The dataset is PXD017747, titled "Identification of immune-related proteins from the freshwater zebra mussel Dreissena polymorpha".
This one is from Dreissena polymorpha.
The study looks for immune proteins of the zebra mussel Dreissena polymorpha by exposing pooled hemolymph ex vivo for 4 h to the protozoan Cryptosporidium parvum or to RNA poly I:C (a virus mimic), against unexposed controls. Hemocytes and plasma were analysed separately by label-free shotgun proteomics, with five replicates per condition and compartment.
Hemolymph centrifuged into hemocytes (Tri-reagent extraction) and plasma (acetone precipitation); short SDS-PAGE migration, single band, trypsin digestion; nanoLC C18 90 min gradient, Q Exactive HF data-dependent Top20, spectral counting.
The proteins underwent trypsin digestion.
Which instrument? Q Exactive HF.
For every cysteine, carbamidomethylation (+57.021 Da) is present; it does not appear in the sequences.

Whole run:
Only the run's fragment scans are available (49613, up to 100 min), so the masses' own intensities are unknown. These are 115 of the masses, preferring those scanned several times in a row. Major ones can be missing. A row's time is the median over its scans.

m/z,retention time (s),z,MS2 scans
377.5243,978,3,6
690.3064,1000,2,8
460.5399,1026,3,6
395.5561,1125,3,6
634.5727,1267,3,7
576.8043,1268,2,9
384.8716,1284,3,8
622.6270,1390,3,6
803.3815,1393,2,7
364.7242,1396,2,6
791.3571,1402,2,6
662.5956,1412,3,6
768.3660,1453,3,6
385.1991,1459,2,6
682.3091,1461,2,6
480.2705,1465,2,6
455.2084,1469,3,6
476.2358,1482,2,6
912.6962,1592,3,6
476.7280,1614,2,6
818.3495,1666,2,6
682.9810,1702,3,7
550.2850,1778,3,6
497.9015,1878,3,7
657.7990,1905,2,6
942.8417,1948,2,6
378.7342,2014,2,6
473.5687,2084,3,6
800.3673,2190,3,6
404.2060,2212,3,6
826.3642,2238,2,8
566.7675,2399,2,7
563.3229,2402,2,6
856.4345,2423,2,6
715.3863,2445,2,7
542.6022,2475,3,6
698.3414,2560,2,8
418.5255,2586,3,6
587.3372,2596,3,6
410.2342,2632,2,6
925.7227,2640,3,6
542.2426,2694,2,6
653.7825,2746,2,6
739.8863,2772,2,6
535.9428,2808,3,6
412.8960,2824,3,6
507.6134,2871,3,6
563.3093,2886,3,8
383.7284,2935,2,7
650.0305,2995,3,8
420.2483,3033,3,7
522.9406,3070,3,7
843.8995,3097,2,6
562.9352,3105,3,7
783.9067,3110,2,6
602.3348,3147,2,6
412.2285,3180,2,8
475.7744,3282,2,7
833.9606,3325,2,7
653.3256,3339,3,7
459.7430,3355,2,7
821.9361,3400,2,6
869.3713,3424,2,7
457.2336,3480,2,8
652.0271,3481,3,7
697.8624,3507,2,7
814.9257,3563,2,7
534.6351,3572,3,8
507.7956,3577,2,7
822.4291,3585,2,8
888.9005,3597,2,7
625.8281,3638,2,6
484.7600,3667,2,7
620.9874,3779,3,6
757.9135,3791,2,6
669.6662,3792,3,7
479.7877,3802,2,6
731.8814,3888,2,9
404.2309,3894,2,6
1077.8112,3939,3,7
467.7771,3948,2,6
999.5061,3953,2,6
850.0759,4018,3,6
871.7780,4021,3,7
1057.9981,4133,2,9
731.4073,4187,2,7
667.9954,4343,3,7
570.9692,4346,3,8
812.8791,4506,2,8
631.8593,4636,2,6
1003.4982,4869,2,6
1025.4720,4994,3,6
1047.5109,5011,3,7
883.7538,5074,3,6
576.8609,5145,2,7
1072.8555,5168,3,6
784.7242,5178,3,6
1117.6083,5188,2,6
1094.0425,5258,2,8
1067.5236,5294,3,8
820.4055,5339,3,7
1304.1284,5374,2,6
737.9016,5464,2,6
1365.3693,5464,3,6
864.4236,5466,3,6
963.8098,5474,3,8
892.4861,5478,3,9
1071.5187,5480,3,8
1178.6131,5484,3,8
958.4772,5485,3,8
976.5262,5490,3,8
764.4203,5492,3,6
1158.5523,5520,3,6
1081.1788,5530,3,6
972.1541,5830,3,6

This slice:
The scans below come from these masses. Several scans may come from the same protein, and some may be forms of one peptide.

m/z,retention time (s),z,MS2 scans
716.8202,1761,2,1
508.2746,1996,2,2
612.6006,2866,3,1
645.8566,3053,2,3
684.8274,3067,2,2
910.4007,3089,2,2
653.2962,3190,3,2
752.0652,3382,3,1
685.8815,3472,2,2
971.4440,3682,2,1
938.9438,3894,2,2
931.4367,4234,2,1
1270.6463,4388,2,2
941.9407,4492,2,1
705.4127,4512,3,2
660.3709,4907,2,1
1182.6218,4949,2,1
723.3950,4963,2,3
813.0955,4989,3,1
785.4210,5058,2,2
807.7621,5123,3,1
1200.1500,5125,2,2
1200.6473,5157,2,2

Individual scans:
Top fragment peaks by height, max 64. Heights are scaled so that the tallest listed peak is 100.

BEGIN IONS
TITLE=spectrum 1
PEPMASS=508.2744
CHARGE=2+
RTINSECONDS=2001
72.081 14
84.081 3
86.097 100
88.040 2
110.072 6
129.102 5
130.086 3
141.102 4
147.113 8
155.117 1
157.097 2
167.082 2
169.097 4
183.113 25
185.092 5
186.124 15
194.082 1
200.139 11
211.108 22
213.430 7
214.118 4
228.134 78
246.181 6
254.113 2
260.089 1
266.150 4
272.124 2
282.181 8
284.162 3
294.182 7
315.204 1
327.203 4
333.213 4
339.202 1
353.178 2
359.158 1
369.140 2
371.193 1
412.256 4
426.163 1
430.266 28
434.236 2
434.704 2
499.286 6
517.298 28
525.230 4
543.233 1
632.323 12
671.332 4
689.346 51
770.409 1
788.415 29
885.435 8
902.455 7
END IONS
Matched peaks:
y1 147.113
y2 246.181
y3 333.213
y4 430.266
y5 517.298
y6 632.323
y7 689.346
y8 788.415
y9 902.455
b2 228.134
b3 327.203
y1-H2O 129.102
y1-NH3 130.086
y3-H2O 315.204
y4-H2O 412.256
y5-H2O 499.286
y7-H2O 671.332
y8-H2O 770.409
y9-NH3 885.435
b2-NH3 211.108
a2 200.139
VG internal 157.097
SP-H2O internal 167.082
SP internal 185.092
NV-CO internal 186.124
NV internal 214.118
GDS internal 260.089
PSV-H2O internal 266.150
VGD internal 272.124
PSV internal 284.162
VGDS internal 359.158
SPSV internal 371.193
imm V 72.081
imm K-NH3 84.081
imm L/I 86.097
imm D 88.040
Likeliest peptide: LNVGDSPSVK, very high
From: Alpha-2-macroglobulin domain-containing protein (DPMN_187017, A0A9D4DPQ8)

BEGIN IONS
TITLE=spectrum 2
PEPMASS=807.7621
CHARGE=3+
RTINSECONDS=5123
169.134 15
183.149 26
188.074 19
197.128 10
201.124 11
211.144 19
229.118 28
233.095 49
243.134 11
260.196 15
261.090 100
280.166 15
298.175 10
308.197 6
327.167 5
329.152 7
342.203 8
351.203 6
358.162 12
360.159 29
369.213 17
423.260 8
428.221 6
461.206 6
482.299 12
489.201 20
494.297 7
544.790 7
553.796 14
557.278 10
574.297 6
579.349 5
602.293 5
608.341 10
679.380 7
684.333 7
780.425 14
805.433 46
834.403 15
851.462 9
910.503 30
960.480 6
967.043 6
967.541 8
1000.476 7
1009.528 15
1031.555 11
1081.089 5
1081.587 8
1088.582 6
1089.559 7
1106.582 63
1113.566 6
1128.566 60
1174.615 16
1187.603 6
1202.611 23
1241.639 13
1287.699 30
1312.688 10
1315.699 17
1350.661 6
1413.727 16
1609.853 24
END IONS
Matched peaks: no ion series assigned
Likeliest peptide: unidentified

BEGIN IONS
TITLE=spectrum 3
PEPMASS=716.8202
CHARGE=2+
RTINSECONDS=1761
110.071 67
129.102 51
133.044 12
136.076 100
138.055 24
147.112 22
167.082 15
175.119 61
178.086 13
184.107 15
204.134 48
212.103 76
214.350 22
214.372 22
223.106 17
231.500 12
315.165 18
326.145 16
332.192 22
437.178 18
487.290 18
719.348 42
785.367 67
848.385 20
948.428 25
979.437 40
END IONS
Matched peaks:
y1 147.112
y2 204.134
y3 332.192
y6 719.348
y7 848.385
y8 979.437
b2 212.103
b3 326.145
y1-H2O 129.102
y3-NH3 315.165
b4-NH3 437.178
a2 184.107
imm C(cam) 133.044
Likeliest peptide: PNNQMENCIQGK, very high
From: Alpha-2-macroglobulin domain-containing protein (DPMN_187017, A0A9D4DPQ8)

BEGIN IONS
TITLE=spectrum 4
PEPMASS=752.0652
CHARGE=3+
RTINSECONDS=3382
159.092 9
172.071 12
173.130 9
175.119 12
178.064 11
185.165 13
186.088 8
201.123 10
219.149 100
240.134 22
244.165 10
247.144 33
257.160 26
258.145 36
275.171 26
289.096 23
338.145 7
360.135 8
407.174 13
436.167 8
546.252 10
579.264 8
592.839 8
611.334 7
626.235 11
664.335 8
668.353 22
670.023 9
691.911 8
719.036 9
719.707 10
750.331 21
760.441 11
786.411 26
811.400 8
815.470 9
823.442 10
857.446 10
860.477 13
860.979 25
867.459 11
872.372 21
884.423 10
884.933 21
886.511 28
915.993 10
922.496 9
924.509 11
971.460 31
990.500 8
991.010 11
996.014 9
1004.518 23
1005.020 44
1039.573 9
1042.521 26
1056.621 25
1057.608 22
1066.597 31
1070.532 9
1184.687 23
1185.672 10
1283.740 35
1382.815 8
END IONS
Matched peaks:
y2 275.171
y4++ 244.165
y7 815.470
y8 886.511
y10 1056.621
y11 1184.687
y11++ 592.839
y12 1283.740
y13 1382.815
y13++ 691.911
y14++ 760.441
y16++ 860.477
y17++ 924.509
y18++ 1004.518
y19+++ 719.036
b2 247.144
b3 407.174
b7 872.372
b16++ 884.423
b18++ 990.500
y2-H2O 257.160
y2-NH3 258.145
y10-NH3 1039.573
y17-NH3++ 915.993
y18-NH3++ 996.014
a2 219.149
QG internal 186.088
CQ internal 289.096
AEH internal 338.145
CQA internal 360.135
FCQ internal 436.167
y16++ isotope 860.979
b18++ isotope 991.010
y18++ isotope 1005.020
Likeliest peptide: VFCQAEHVVQGIAGRDVIQK, very high
From: Alpha-2-macroglobulin domain-containing protein (DPMN_187017, A0A9D4DPQ8)

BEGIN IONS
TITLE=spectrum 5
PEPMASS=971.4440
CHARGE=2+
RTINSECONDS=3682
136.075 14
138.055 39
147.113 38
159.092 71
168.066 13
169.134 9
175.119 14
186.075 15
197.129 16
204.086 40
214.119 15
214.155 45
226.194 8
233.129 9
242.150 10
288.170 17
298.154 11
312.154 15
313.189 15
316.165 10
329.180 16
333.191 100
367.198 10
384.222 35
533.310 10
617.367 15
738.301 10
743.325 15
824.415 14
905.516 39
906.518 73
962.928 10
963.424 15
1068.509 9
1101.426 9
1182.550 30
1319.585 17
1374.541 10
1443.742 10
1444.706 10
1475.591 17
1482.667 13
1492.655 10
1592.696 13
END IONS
Matched peaks:
y1 147.113
y2 333.191
y4 533.310
y7 824.415
y9 1068.509
y10 1182.550
y11 1319.585
y12 1482.667
b2 242.150
b3 329.180
y2-NH3 316.165
b3-NH3 312.154
b6-NH3 743.325
b9-NH3 1101.426
b14-NH3 1592.696
a2 214.155
precursor-NH3++ 962.928
imm Y 136.075
imm W 159.092
precursor-NH3++ isotope 963.424
Likeliest peptide: QISMYHNEDGSFTVWK, very high
From: Alpha-2-macroglobulin domain-containing protein (DPMN_187017, A0A9D4DPQ8)

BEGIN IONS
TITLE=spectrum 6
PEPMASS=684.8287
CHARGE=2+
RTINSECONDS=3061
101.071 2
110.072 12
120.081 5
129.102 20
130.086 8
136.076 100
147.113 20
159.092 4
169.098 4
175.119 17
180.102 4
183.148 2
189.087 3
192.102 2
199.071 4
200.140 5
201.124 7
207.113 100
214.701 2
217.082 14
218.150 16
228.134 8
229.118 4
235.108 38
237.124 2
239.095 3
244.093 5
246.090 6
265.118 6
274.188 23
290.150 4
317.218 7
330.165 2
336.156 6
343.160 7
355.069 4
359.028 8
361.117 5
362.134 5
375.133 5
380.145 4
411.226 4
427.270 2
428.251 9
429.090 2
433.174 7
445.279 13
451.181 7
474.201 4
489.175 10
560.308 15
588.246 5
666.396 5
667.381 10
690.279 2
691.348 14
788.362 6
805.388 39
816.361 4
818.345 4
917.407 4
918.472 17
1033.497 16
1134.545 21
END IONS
Matched peaks:
y1 147.113
y2 218.150
y3 317.218
y4 445.279
y5 560.308
y6 691.348
y7 805.388
y8 918.472
y9 1033.497
y10 1134.545
b2 235.108
b3 336.156
b4 451.181
y1-H2O 129.102
y1-NH3 130.086
y2-H2O 200.140
y2-NH3 201.124
y4-H2O 427.270
y4-NH3 428.251
y7-NH3 788.362
b4-H2O 433.174
a2 207.113
TD-CO internal 189.087
TD-H2O internal 199.071
TD internal 217.082
IN internal 228.134
DI internal 229.118
YT-CO internal 237.124
DQ internal 244.093
NM internal 246.090
YT internal 265.118
TDI internal 330.165
DIN internal 343.160
NMD internal 361.117
YTD-H2O internal 362.134
MDQ internal 375.133
YTD internal 380.145
DINM internal 474.201
NMDQ internal 489.175
imm Q 101.071
imm Y 136.076
Likeliest peptide: AYTDINMDQVAK, very high
From: Alpha-2-macroglobulin domain-containing protein (DPMN_187017, A0A9D4DPQ8)

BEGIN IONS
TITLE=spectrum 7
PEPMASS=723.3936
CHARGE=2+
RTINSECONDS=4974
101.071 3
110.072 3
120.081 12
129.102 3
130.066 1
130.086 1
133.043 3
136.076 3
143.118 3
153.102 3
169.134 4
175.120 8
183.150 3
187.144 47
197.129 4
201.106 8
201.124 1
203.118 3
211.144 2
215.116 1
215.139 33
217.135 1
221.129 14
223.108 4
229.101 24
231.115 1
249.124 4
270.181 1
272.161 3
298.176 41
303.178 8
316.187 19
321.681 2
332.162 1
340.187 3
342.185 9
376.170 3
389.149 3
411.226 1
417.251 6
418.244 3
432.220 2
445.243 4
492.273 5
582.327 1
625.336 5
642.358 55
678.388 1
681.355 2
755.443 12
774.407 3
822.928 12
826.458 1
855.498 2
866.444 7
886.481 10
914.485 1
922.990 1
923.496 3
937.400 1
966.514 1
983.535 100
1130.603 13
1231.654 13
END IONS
Matched peaks:
y1 175.120
y3 303.178
y4 432.220
y6 642.358
y6++ 321.681
y7 755.443
y8 886.481
y9 983.535
y9++ 492.273
y10 1130.603
y11 1231.654
b2 215.139
b3 316.187
y2-NH3 215.116
y6-NH3 625.336
y9-NH3 966.514
b2-H2O 197.129
b3-H2O 298.176
b4-H2O 445.243
a2 187.144
IP-CO internal 183.150
PM-CO internal 201.106
IP internal 211.144
TF-CO internal 221.129
PM internal 229.101
TF-H2O internal 231.115
TF internal 249.124
PLE internal 340.187
PMI internal 342.185
FPM internal 376.170
PLEA internal 411.226
imm F 120.081
Likeliest peptide: TLTFPMIPLEAGR, very high
From: Alpha-2-macroglobulin domain-containing protein (DPMN_187017, A0A9D4DPQ8)

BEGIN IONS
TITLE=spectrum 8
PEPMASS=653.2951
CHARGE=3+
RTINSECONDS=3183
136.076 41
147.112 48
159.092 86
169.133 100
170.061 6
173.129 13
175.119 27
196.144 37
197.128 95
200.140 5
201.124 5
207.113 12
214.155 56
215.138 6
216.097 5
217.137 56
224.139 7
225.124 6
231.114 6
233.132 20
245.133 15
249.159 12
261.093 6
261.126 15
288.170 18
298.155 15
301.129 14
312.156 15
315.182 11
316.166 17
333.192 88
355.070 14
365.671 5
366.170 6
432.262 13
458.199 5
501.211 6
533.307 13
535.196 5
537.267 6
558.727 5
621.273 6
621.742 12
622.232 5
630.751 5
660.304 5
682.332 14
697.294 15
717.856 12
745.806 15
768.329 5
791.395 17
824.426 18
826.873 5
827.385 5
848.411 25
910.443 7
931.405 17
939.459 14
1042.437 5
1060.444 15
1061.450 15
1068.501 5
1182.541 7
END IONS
Against scan 5, this peptide measures about 15.99 Da heavier. Recurring here: that scan's y1, y2, y4, y7, y9 and y10.
Matched peaks:
y1 147.112
y2 333.192
y3 432.262
y4 533.307
y7 824.426
y8 939.459
y9 1068.501
y10 1182.541
y11++ 660.304
y2-H2O 315.182
y2-NH3 316.166
b2-H2O 224.139
b2-NH3 225.124
b3-NH3 312.156
b5-H2O 621.273
b8-H2O++ 501.211
b9-H2O++ 558.727
b11-H2O++ 630.751
a2 214.155
SM(ox)YH internal 535.196
imm Y 136.076
imm W 159.092
Likeliest peptide: QISM(ox)YHNEDGSFTVWK, very high
From: Alpha-2-macroglobulin domain-containing protein (DPMN_187017, A0A9D4DPQ8)
Apparently also in the isolation window: LMEYACNFEK (2+, m/z 652.79): b2 245.133, y4 537.267, y5 697.294, y6 768.329, y8 1060.444

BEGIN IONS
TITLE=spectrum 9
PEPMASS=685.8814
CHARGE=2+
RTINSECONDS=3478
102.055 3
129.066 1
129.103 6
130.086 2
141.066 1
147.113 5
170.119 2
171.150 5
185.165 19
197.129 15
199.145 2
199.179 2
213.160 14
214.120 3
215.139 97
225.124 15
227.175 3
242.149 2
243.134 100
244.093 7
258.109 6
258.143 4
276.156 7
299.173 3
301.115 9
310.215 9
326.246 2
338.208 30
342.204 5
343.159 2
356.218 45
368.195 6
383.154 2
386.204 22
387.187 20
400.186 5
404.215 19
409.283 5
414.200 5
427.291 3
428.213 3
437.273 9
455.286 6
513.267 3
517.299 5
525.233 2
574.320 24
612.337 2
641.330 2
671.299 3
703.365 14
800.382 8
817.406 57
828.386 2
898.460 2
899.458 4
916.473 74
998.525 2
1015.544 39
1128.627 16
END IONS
Matched peaks:
y1 147.113
y2 276.156
y3 404.215
y4 517.299
y5 574.320
y6 703.365
y7 817.406
y8 916.473
y9 1015.544
y10 1128.627
b2 243.134
b3 356.218
b4 455.286
y1-H2O 129.103
y1-NH3 130.086
y2-H2O 258.143
y3-H2O 386.204
y3-NH3 387.187
y7-NH3 800.382
y8-H2O 898.460
y9-NH3 998.525
b2-H2O 225.124
b3-H2O 338.208
b4-H2O 437.273
a1 102.055
a2 215.139
a4 427.291
VV-CO internal 171.150
LV-CO internal 185.165
VV internal 199.145
LL-CO internal 199.179
LV internal 213.160
VN internal 214.120
LL internal 227.175
IQ internal 242.149
NE internal 244.093
QE internal 258.109
GIQ internal 299.173
NEG internal 301.115
LLV internal 326.246
VNEG internal 400.186
NEGI internal 414.200
EGIQ internal 428.213
Likeliest peptide: ELLVVNEGIQEK, very high
From: Alpha-2-macroglobulin domain-containing protein (DPMN_187017, A0A9D4DPQ8)

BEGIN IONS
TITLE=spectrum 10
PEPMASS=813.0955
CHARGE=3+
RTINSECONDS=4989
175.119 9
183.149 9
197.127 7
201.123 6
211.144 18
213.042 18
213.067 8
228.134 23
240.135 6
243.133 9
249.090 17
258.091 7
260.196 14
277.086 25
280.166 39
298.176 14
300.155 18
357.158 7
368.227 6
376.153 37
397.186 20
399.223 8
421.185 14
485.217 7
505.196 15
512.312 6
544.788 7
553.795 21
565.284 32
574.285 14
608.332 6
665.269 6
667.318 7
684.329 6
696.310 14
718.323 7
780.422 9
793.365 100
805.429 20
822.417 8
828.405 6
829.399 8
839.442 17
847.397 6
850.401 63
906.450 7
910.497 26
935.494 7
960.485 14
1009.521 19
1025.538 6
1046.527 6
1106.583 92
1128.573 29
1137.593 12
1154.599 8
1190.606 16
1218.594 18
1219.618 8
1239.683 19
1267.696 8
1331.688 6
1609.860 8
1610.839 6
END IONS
Matched peaks: no ion series assigned
Likeliest peptide: unknown

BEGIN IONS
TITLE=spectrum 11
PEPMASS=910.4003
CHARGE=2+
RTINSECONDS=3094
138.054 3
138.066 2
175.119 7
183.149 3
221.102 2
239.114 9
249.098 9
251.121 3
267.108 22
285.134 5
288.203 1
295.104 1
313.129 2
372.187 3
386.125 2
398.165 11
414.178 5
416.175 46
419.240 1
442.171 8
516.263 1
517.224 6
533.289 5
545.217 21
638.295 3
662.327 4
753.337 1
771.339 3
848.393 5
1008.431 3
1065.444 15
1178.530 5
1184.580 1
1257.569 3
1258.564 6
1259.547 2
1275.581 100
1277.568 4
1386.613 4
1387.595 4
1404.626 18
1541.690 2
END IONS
Matched peaks:
y1 175.119
y2 288.203
y3 419.240
y4 533.289
y5 662.327
y7 848.393
y8 1008.431
y9 1065.444
y10 1178.530
y11 1275.581
y11++ 638.295
y12 1404.626
y13 1541.690
y13++ 771.339
b3 416.175
b4 545.217
y4-NH3 516.263
y11-H2O 1257.569
y11-NH3 1258.564
y12-H2O 1386.613
y12-NH3 1387.595
b3-H2O 398.165
a2 251.121
a4 517.224
HE-CO internal 239.114
HE-H2O internal 249.098
HE internal 267.108
FH internal 285.134
FHE internal 414.178
Likeliest peptide: MFHEPIGCGEQ(deam)NMLR, moderate; else MFHEPIGCGEQ(deam)NMIR, very low
From: Alpha-2-macroglobulin domain-containing protein (DPMN_187017, A0A9D4DPQ8)

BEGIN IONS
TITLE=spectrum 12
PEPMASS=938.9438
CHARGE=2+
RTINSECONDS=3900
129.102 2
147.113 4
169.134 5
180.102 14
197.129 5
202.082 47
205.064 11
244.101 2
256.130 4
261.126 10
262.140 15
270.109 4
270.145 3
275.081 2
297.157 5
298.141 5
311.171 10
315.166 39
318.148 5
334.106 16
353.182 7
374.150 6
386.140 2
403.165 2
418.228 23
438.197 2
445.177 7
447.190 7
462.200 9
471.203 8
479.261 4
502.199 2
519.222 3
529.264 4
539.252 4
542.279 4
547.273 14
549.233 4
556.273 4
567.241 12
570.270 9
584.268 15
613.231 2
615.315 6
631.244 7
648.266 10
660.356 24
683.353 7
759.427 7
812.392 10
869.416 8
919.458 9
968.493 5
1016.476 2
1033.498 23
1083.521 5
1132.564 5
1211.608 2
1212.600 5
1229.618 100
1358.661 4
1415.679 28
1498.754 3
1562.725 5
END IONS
Matched peaks:
y1 147.113
y2 262.140
y4 418.228
y5 547.273
y6 660.356
y7 759.427
y8 919.458
y9 1033.498
y10 1132.564
y11 1229.618
y11++ 615.315
y12 1358.661
y13 1415.679
y14 1562.725
b2 202.082
b3 315.166
b4 462.200
b5 519.222
b6 648.266
y1-H2O 129.102
y5-H2O 529.264
y9-NH3 1016.476
y11-H2O 1211.608
y11-NH3 1212.600
b3-H2O 297.157
b3-NH3 298.141
b4-NH3 445.177
b5-NH3 502.199
b6-CH4SO 584.268
b6-NH3 631.244
PV-CO internal 169.134
PV internal 197.129
M(ox)G internal 205.064
LM(ox) internal 261.126
NC internal 275.081
PVN internal 311.171
LM(ox)G internal 318.148
M(ox)GE internal 334.106
VNC internal 374.150
LM(ox)GE internal 447.190
PVNC internal 471.203
PVNCV internal 570.270
PVNCVL internal 683.353
Likeliest peptide: SNLM(ox)GEPVNCVLEGVDK, very high
From: Alpha-2-macroglobulin domain-containing protein (DPMN_187017, A0A9D4DPQ8)

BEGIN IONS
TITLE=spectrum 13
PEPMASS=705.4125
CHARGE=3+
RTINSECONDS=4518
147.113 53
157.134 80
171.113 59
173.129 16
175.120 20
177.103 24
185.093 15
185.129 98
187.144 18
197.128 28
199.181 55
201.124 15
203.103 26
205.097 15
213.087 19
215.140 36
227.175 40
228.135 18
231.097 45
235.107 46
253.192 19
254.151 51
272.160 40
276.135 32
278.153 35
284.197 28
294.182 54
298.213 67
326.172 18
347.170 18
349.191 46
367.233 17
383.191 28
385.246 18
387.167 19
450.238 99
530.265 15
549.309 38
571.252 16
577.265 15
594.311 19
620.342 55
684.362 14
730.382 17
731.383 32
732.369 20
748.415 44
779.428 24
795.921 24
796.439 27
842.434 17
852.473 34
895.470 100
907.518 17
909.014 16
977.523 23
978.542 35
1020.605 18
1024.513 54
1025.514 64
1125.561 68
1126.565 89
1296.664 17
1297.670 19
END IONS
Matched peaks: no ion series assigned
Likeliest peptide: no peptide assigned

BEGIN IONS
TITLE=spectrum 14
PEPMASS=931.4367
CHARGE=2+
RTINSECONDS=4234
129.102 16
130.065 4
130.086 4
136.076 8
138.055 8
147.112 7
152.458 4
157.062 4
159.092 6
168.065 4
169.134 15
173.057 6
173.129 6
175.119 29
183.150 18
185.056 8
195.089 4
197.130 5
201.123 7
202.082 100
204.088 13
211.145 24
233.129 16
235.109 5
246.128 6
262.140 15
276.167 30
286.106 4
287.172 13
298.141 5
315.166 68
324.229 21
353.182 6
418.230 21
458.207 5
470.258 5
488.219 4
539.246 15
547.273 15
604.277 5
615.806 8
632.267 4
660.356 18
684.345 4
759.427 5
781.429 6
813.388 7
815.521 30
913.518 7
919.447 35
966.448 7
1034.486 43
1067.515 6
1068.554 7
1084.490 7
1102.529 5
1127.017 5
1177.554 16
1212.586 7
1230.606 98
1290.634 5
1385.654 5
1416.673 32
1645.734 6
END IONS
Compared with scan 12, the neutral mass is about 15.01 Da lighter. The peaks in common include scan 12's b2, b3, y1, y2, y4, y5, y6 and y7.
Matched peaks:
y1 147.112
y2 262.140
y4 418.230
y5 547.273
y6 660.356
y7 759.427
y9 1034.486
y11 1230.606
y11++ 615.806
y13 1416.673
b2 202.082
b3 315.166
b6 632.267
y1-H2O 129.102
y1-NH3 130.086
y11-H2O 1212.586
b2-NH3 185.056
b3-NH3 298.141
a3 287.172
a6 604.277
PV-CO internal 169.134
PV internal 197.130
N(deam)CVL internal 488.219
Likeliest peptide: SNLMGEPVN(deam)CVLEGVDK, very high
From: Alpha-2-macroglobulin domain-containing protein (DPMN_187017, A0A9D4DPQ8)

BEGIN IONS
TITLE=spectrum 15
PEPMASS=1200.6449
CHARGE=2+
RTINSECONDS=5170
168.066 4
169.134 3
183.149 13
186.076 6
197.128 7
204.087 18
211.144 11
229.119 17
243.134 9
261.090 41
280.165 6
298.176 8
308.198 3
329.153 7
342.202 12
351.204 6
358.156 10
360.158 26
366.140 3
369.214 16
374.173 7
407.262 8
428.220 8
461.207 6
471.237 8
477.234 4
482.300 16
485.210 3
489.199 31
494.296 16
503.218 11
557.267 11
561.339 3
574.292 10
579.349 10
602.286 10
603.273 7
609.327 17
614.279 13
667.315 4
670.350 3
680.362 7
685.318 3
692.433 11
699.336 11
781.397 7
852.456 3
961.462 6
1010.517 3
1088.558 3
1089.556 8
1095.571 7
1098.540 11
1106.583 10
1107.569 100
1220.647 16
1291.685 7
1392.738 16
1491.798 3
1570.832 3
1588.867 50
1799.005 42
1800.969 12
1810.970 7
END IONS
Matched peaks:
y4 494.296
y5 609.327
y6 680.362
y7 781.397
y8 852.456
y10 1010.517
y11 1107.569
y12 1220.647
y13 1291.685
y14 1392.738
y15 1491.798
y16 1588.867
y18 1799.005
b2 261.090
b3 360.158
b4 489.199
b5 602.286
b6 699.336
y11-H2O 1089.556
y16-H2O 1570.832
a4 461.207
a5 574.292
PV-CO internal 169.134
LP-CO internal 183.149
PV internal 197.128
LP internal 211.144
EV internal 229.119
EL internal 243.134
PVT-H2O internal 280.165
PVT internal 298.176
PLP internal 308.198
VEL internal 342.202
PVTA internal 369.214
PLPV internal 407.262
PVTAL internal 482.300
PLPVTA internal 579.349
Likeliest peptide: MEVELPLPVTALPGTATAN(deam)AYIK, very high
From: Alpha-2-macroglobulin domain-containing protein (DPMN_187017, A0A9D4DPQ8)

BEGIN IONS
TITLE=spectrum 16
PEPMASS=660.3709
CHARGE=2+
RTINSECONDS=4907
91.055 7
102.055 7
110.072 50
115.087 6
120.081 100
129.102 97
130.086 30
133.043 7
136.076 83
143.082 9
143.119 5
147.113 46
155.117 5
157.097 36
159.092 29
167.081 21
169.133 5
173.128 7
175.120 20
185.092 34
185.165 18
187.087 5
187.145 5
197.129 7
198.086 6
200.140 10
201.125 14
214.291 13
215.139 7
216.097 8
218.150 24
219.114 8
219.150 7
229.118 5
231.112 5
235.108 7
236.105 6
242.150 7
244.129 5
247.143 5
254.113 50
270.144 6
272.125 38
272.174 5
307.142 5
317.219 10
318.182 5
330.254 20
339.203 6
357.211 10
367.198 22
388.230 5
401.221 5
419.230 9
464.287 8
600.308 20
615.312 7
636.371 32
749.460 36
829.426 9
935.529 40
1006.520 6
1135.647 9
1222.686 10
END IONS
Matched peaks:
y1 147.113
y2 218.150
y3 317.219
y4 464.287
y6 636.371
y7 749.460
y8 935.529
y10 1135.647
y11 1222.686
b2 185.092
b3 272.125
y1-H2O 129.102
y1-NH3 130.086
y2-H2O 200.140
y2-NH3 201.125
b2-H2O 167.081
b3-H2O 254.113
b4-H2O 367.198
a2 157.097
a3 244.129
LT-CO internal 187.145
LT-H2O internal 197.129
LT internal 215.139
AF internal 219.114
FV-CO internal 219.150
FV internal 247.143
AFV internal 318.182
WLT internal 401.221
TAFV internal 419.230
imm F 120.081
imm W 159.092
Likeliest peptide: PSSLWLTAFVAK, very high
From: Alpha-2-macroglobulin domain-containing protein (DPMN_187017, A0A9D4DPQ8)

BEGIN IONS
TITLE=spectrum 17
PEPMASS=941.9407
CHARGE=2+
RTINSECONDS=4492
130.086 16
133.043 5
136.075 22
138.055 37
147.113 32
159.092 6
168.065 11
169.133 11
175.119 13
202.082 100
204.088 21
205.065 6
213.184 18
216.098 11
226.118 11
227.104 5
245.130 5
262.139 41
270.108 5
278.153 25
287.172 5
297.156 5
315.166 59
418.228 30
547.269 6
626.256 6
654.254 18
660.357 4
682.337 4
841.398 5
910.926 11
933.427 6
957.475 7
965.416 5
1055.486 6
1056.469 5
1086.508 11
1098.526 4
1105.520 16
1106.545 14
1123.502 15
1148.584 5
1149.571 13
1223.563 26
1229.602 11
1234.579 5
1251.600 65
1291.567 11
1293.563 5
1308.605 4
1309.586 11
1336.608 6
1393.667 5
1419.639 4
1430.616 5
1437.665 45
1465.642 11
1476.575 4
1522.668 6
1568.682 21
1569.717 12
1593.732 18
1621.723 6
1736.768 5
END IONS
Compared with scan 12, the neutral mass is about 5.99 Da heavier. Recurring here: scan 12's b2, b3, y1, y2, y4, y5, y6 and y11. Shifted by that mass: scan 12's b6 to 654.254.
Matched peaks:
y1 147.113
y2 262.139
y4 418.228
y5 547.269
y6 660.357
y11 1229.602
y13 1437.665
y15++ 841.398
b2 202.082
b3 315.166
b6 654.254
b12 1336.608
b13 1465.642
b14 1522.668
b15 1621.723
b16 1736.768
y1-NH3 130.086
y13-H2O 1419.639
b3-H2O 297.156
a3 287.172
a6 626.256
a12 1308.605
a15 1593.732
precursor-NH3++ 933.427
LM internal 245.130
imm C(cam) 133.043
Likeliest peptide: SNLMGEPVNCVLEGVDK with a sodium ion in place of a proton (+21.982 Da); the site is not settled, high
From: Alpha-2-macroglobulin domain-containing protein (DPMN_187017, A0A9D4DPQ8)

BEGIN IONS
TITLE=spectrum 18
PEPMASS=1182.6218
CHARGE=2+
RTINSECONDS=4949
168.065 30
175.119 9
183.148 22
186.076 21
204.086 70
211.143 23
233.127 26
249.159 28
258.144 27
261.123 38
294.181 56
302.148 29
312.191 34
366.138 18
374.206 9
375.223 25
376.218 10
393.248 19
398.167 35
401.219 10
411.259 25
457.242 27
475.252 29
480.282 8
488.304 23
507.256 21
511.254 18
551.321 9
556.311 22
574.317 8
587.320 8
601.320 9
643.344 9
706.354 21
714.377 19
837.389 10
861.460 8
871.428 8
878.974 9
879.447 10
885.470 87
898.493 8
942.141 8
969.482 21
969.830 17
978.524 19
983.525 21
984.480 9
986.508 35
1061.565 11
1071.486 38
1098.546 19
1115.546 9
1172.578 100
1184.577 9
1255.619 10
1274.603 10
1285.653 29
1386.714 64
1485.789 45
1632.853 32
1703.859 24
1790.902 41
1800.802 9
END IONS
Matched peaks:
y12 1285.653
y12++ 643.344
y13 1386.714
y14 1485.789
y15 1632.853
y16 1703.859
y17 1790.902
b2 261.123
b3 374.206
b4 475.252
b5 574.317
b8 879.447
b9 978.524
b4-H2O 457.242
b5-H2O 556.311
b7-H2O 714.377
b8-H2O 861.460
b10-H2O 1061.565
a2 233.127
VSA internal 258.144
PIT-H2O internal 294.181
PIT internal 312.191
PNAD internal 398.167
PITV internal 411.259
Likeliest peptide: YPITVSAFVTVGDSPNADIVK(carb)K, very low
From: Alpha-2-macroglobulin domain-containing protein (DPMN_187017, A0A9D4DPQ8), if the peptide is right

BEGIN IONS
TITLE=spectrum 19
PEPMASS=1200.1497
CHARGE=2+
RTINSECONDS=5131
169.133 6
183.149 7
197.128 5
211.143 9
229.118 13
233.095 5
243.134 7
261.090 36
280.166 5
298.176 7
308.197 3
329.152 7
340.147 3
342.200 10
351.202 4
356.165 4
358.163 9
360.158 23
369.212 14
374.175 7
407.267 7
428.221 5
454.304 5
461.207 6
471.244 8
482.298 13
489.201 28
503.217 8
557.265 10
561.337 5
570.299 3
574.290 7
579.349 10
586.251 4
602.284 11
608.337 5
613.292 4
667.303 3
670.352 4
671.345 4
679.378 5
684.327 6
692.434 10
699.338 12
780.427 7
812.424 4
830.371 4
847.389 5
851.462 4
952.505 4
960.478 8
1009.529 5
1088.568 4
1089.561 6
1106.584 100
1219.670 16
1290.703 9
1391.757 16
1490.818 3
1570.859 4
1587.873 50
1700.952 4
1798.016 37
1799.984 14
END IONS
Against scan 15, this peptide measures about 0.99 Da lighter. The peaks in common include that scan's b2, b3, b4, b5 and b6. Shifted by that mass: that scan's y5 to 608.337, y6 to 679.378, y8 to 851.462, y10 to 1009.529, y11 to 1106.584.
Matched peaks:
y5 608.337
y6 679.378
y7 780.427
y8 851.462
y9 952.505
y10 1009.529
y11 1106.584
y12 1219.670
y13 1290.703
y14 1391.757
y15 1490.818
y16 1587.873
y17 1700.952
y18 1798.016
b2 261.090
b3 360.158
b4 489.201
b5 602.284
b6 699.338
b7 812.424
y11-H2O 1088.568
y11-NH3 1089.561
y16-NH3 1570.859
a2 233.095
a4 461.207
a5 574.290
a6 671.345
PV-CO internal 169.133
LP-CO internal 183.149
PV internal 197.128
LP internal 211.143
EV internal 229.118
EL internal 243.134
PVT-H2O internal 280.166
PVT internal 298.176
PLP internal 308.197
VEL internal 342.200
EVE internal 358.163
PVTA internal 369.212
PLPV internal 407.267
EVEL internal 471.244
PVTAL internal 482.298
PLPVTA internal 579.349
Likeliest peptide: MEVELPLPVTALPGTATANAYIK, very high
From: Alpha-2-macroglobulin domain-containing protein (DPMN_187017, A0A9D4DPQ8)

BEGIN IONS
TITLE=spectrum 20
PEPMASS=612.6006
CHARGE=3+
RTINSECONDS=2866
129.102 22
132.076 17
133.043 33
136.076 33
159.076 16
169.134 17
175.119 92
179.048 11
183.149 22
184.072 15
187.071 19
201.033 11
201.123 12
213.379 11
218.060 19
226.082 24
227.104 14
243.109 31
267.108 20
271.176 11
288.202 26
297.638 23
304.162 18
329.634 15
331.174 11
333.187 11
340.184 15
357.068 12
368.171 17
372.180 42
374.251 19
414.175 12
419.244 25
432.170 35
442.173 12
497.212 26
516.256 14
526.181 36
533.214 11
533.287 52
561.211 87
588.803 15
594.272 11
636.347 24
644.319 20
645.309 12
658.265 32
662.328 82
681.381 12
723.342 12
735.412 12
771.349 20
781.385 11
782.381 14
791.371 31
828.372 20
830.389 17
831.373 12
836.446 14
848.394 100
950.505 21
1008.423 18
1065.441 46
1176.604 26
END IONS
Matched peaks:
y1 175.119
y2 288.202
y3 419.244
y4 533.287
y5 662.328
y6 791.371
y7 848.394
y8 1008.423
y9 1065.441
b3 432.170
b4 561.211
b5 658.265
b5++ 329.634
b6 771.349
b7 828.372
y2-NH3 271.176
y4-NH3 516.256
y5-NH3 645.309
y7-H2O 830.389
y7-NH3 831.373
b3-CH4SO 368.171
b4-CH4SO 497.212
a4 533.214
GE-CO internal 159.076
GE internal 187.071
GC internal 218.060
EP internal 227.104
HE internal 267.108
EPI internal 340.184
FHE internal 414.175
imm C(cam) 133.043
Likeliest peptide: M(ox)FHEPIGCGEQ(deam)NMLR, moderate; else M(ox)FHEPIGCGEQ(deam)NMIR, very low
From: Alpha-2-macroglobulin domain-containing protein (DPMN_187017, A0A9D4DPQ8)

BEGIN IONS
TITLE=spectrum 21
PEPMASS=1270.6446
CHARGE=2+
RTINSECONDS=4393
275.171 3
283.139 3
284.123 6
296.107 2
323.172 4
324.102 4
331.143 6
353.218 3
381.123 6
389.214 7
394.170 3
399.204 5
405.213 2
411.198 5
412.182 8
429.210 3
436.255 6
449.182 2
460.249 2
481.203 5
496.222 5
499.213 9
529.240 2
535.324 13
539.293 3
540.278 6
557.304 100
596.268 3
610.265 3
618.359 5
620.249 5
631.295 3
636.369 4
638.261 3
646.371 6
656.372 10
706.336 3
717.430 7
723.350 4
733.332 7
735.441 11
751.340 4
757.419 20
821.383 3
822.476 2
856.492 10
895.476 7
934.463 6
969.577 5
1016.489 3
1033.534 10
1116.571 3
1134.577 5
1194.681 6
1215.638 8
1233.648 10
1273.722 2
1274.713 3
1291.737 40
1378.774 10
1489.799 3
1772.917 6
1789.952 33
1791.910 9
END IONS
Matched peaks:
y3 275.171
y4 389.214
y5 460.249
y6 557.304
y7 656.372
y8 757.419
y9 856.492
y10 969.577
y12 1194.681
y13 1291.737
y13++ 646.371
y14 1378.774
y18 1789.952
y18++ 895.476
b3 331.143
b6 638.261
b7 751.340
y6-NH3 540.278
y13-H2O 1273.722
y13-NH3 1274.713
y15-NH3 1489.799
y18-NH3 1772.917
b6-H2O 620.249
b7-H2O 733.332
a6 610.265
a7 723.350
PAN internal 283.139
PGE internal 284.123
CY-CO internal 296.107
PPQ internal 323.172
CY internal 324.102
CYG internal 381.123
PANGA internal 411.198
PGEQ internal 412.182
PPQL internal 436.255
PGEQS internal 499.213
PPQLV internal 535.324
PGEQSP internal 596.268
PPQLVT internal 636.369
Likeliest peptide: GLCYGSLPGEQSPPQLVTVPANGAK, very high
From: Alpha-2-macroglobulin domain-containing protein (DPMN_187017, A0A9D4DPQ8)

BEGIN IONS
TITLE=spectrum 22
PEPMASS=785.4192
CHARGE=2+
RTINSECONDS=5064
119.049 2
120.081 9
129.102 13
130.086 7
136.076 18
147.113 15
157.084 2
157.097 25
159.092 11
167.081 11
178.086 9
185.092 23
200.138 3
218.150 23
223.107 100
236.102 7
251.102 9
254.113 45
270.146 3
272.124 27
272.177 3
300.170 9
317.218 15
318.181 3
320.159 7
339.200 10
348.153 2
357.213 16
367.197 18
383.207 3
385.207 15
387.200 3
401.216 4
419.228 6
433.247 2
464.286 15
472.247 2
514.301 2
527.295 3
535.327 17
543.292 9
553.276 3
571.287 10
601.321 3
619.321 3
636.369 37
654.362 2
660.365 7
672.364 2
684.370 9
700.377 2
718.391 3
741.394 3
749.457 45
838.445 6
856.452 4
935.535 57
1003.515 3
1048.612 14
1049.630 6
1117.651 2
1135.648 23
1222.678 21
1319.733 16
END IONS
Relative to scan 16, this peptide measures about 250.10 Da heavier. The peaks in common include scan 16's y2, y3, y4, y6, y7, y8, y10 and y11.
Matched peaks:
y1 147.113
y2 218.150
y3 317.218
y4 464.286
y5 535.327
y6 636.369
y7 749.457
y8 935.535
y9 1048.612
y10 1135.648
y11 1222.678
y12 1319.733
y12++ 660.365
b2 251.102
b3 348.153
y1-H2O 129.102
y1-NH3 130.086
y2-H2O 200.138
y10-H2O 1117.651
a2 223.107
a3 320.159
PS-CO internal 157.097
PS-H2O internal 167.081
PS internal 185.092
PSS-H2O internal 254.113
PSS internal 272.124
LW-CO internal 272.177
LW internal 300.170
AFV internal 318.181
WLT-H2O internal 383.207
PSSL internal 385.207
SLW internal 387.200
WLT internal 401.216
TAFV internal 419.228
LTAF internal 433.247
LWLT internal 514.301
PSSLW internal 571.287
PSSLWL internal 684.370
imm F 120.081
imm Y 136.076
imm W 159.092
Likeliest peptide: SYPSSLWLTAFVAK, very high
From: Alpha-2-macroglobulin domain-containing protein (DPMN_187017, A0A9D4DPQ8)

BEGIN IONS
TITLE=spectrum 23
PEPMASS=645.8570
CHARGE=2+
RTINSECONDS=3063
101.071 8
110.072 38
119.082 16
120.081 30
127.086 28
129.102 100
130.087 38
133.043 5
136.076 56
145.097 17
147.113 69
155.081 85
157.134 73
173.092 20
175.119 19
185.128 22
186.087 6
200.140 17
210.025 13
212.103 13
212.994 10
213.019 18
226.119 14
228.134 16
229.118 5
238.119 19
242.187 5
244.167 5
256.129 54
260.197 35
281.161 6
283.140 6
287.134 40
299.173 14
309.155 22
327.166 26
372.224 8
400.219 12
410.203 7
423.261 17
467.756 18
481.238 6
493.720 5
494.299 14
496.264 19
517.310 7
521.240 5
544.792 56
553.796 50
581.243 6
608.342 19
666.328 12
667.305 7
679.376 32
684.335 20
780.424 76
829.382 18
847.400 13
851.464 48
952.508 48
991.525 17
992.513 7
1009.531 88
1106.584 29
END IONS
Relative to scan 19, this peptide measures about 1108.59 Da lighter. Shared peaks include that scan's y5, y6, y7, y8, y9, y10 and y11.
Matched peaks:
y1 147.113
y2 260.197
y3 423.261
y4 494.299
y5 608.342
y6 679.376
y7 780.424
y8 851.464
y9 952.508
y10 1009.531
y11 1106.584
y11++ 553.796
b2 185.128
y1-H2O 129.102
y1-NH3 130.087
y2-H2O 242.187
y9-H2O++ 467.756
y10-H2O 991.525
y10-NH3 992.513
y10-H2O++ 496.264
y11-H2O++ 544.792
a2 157.134
PG-CO internal 127.086
TA-CO internal 145.097
PG internal 155.081
TA internal 173.092
AN internal 186.087
PGT-H2O internal 238.119
PGT internal 256.129
TAN internal 287.134
PGTA internal 327.166
imm Y 136.076
Likeliest peptide: ALPGTATANAYIK, very high
From: Alpha-2-macroglobulin domain-containing protein (DPMN_187017, A0A9D4DPQ8)

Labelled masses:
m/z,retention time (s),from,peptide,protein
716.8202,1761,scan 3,PNNQMENCIQGK,Alpha-2-macroglobulin domain-containing protein (A0A9D4DPQ8)
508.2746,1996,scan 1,LNVGDSPSVK,Alpha-2-macroglobulin domain-containing protein (A0A9D4DPQ8)
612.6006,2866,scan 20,M(ox)FHEPIGCGEQ(deam)NMLR (I or L uncertain),Alpha-2-macroglobulin domain-containing protein (A0A9D4DPQ8)
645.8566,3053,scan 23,ALPGTATANAYIK,Alpha-2-macroglobulin domain-containing protein (A0A9D4DPQ8)
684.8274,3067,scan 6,AYTDINMDQVAK,Alpha-2-macroglobulin domain-containing protein (A0A9D4DPQ8)
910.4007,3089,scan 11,MFHEPIGCGEQ(deam)NMLR (I or L uncertain),Alpha-2-macroglobulin domain-containing protein (A0A9D4DPQ8)
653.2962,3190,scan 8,QISM(ox)YHNEDGSFTVWK,Alpha-2-macroglobulin domain-containing protein (A0A9D4DPQ8)
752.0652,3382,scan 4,VFCQAEHVVQGIAGRDVIQK,Alpha-2-macroglobulin domain-containing protein (A0A9D4DPQ8)
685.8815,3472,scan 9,ELLVVNEGIQEK,Alpha-2-macroglobulin domain-containing protein (A0A9D4DPQ8)
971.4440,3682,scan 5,QISMYHNEDGSFTVWK,Alpha-2-macroglobulin domain-containing protein (A0A9D4DPQ8)
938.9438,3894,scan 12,SNLM(ox)GEPVNCVLEGVDK,Alpha-2-macroglobulin domain-containing protein (A0A9D4DPQ8)
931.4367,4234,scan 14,SNLMGEPVN(deam)CVLEGVDK,Alpha-2-macroglobulin domain-containing protein (A0A9D4DPQ8)
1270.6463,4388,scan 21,GLCYGSLPGEQSPPQLVTVPANGAK,Alpha-2-macroglobulin domain-containing protein (A0A9D4DPQ8)
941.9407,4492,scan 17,"SNLMGEPVNCVLEGVDK plus a sodium ion in place of a proton (+21.982 Da), site not determined",Alpha-2-macroglobulin domain-containing protein (A0A9D4DPQ8)
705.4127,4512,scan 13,unassigned,-
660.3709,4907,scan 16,PSSLWLTAFVAK,Alpha-2-macroglobulin domain-containing protein (A0A9D4DPQ8)
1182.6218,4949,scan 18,YPITVSAFVTVGDSPNADIVK(carb)K (only a guess),"Alpha-2-macroglobulin domain-containing protein (A0A9D4DPQ8), if the peptide is right"
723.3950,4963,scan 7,TLTFPMIPLEAGR,Alpha-2-macroglobulin domain-containing protein (A0A9D4DPQ8)
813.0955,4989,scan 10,unassigned,-
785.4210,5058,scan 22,SYPSSLWLTAFVAK,Alpha-2-macroglobulin domain-containing protein (A0A9D4DPQ8)
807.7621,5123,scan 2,unassigned,-
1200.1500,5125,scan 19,MEVELPLPVTALPGTATANAYIK,Alpha-2-macroglobulin domain-containing protein (A0A9D4DPQ8)
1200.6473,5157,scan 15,MEVELPLPVTALPGTATAN(deam)AYIK,Alpha-2-macroglobulin domain-containing protein (A0A9D4DPQ8)

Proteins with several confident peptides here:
- Scans 1, 3, 4, 5, 6, 7, 8, 9, 11, 12, 14, 15, 16, 17, 19, 20, 21, 22 and 23: 14 peptides of Alpha-2-macroglobulin domain-containing protein (DPMN_187017, A0A9D4DPQ8). These scans cover residues 82-93, 468-505, 528-539, 548-559, 567-631 and 667-716 of its 946 residues. Scan 18 may belong here too.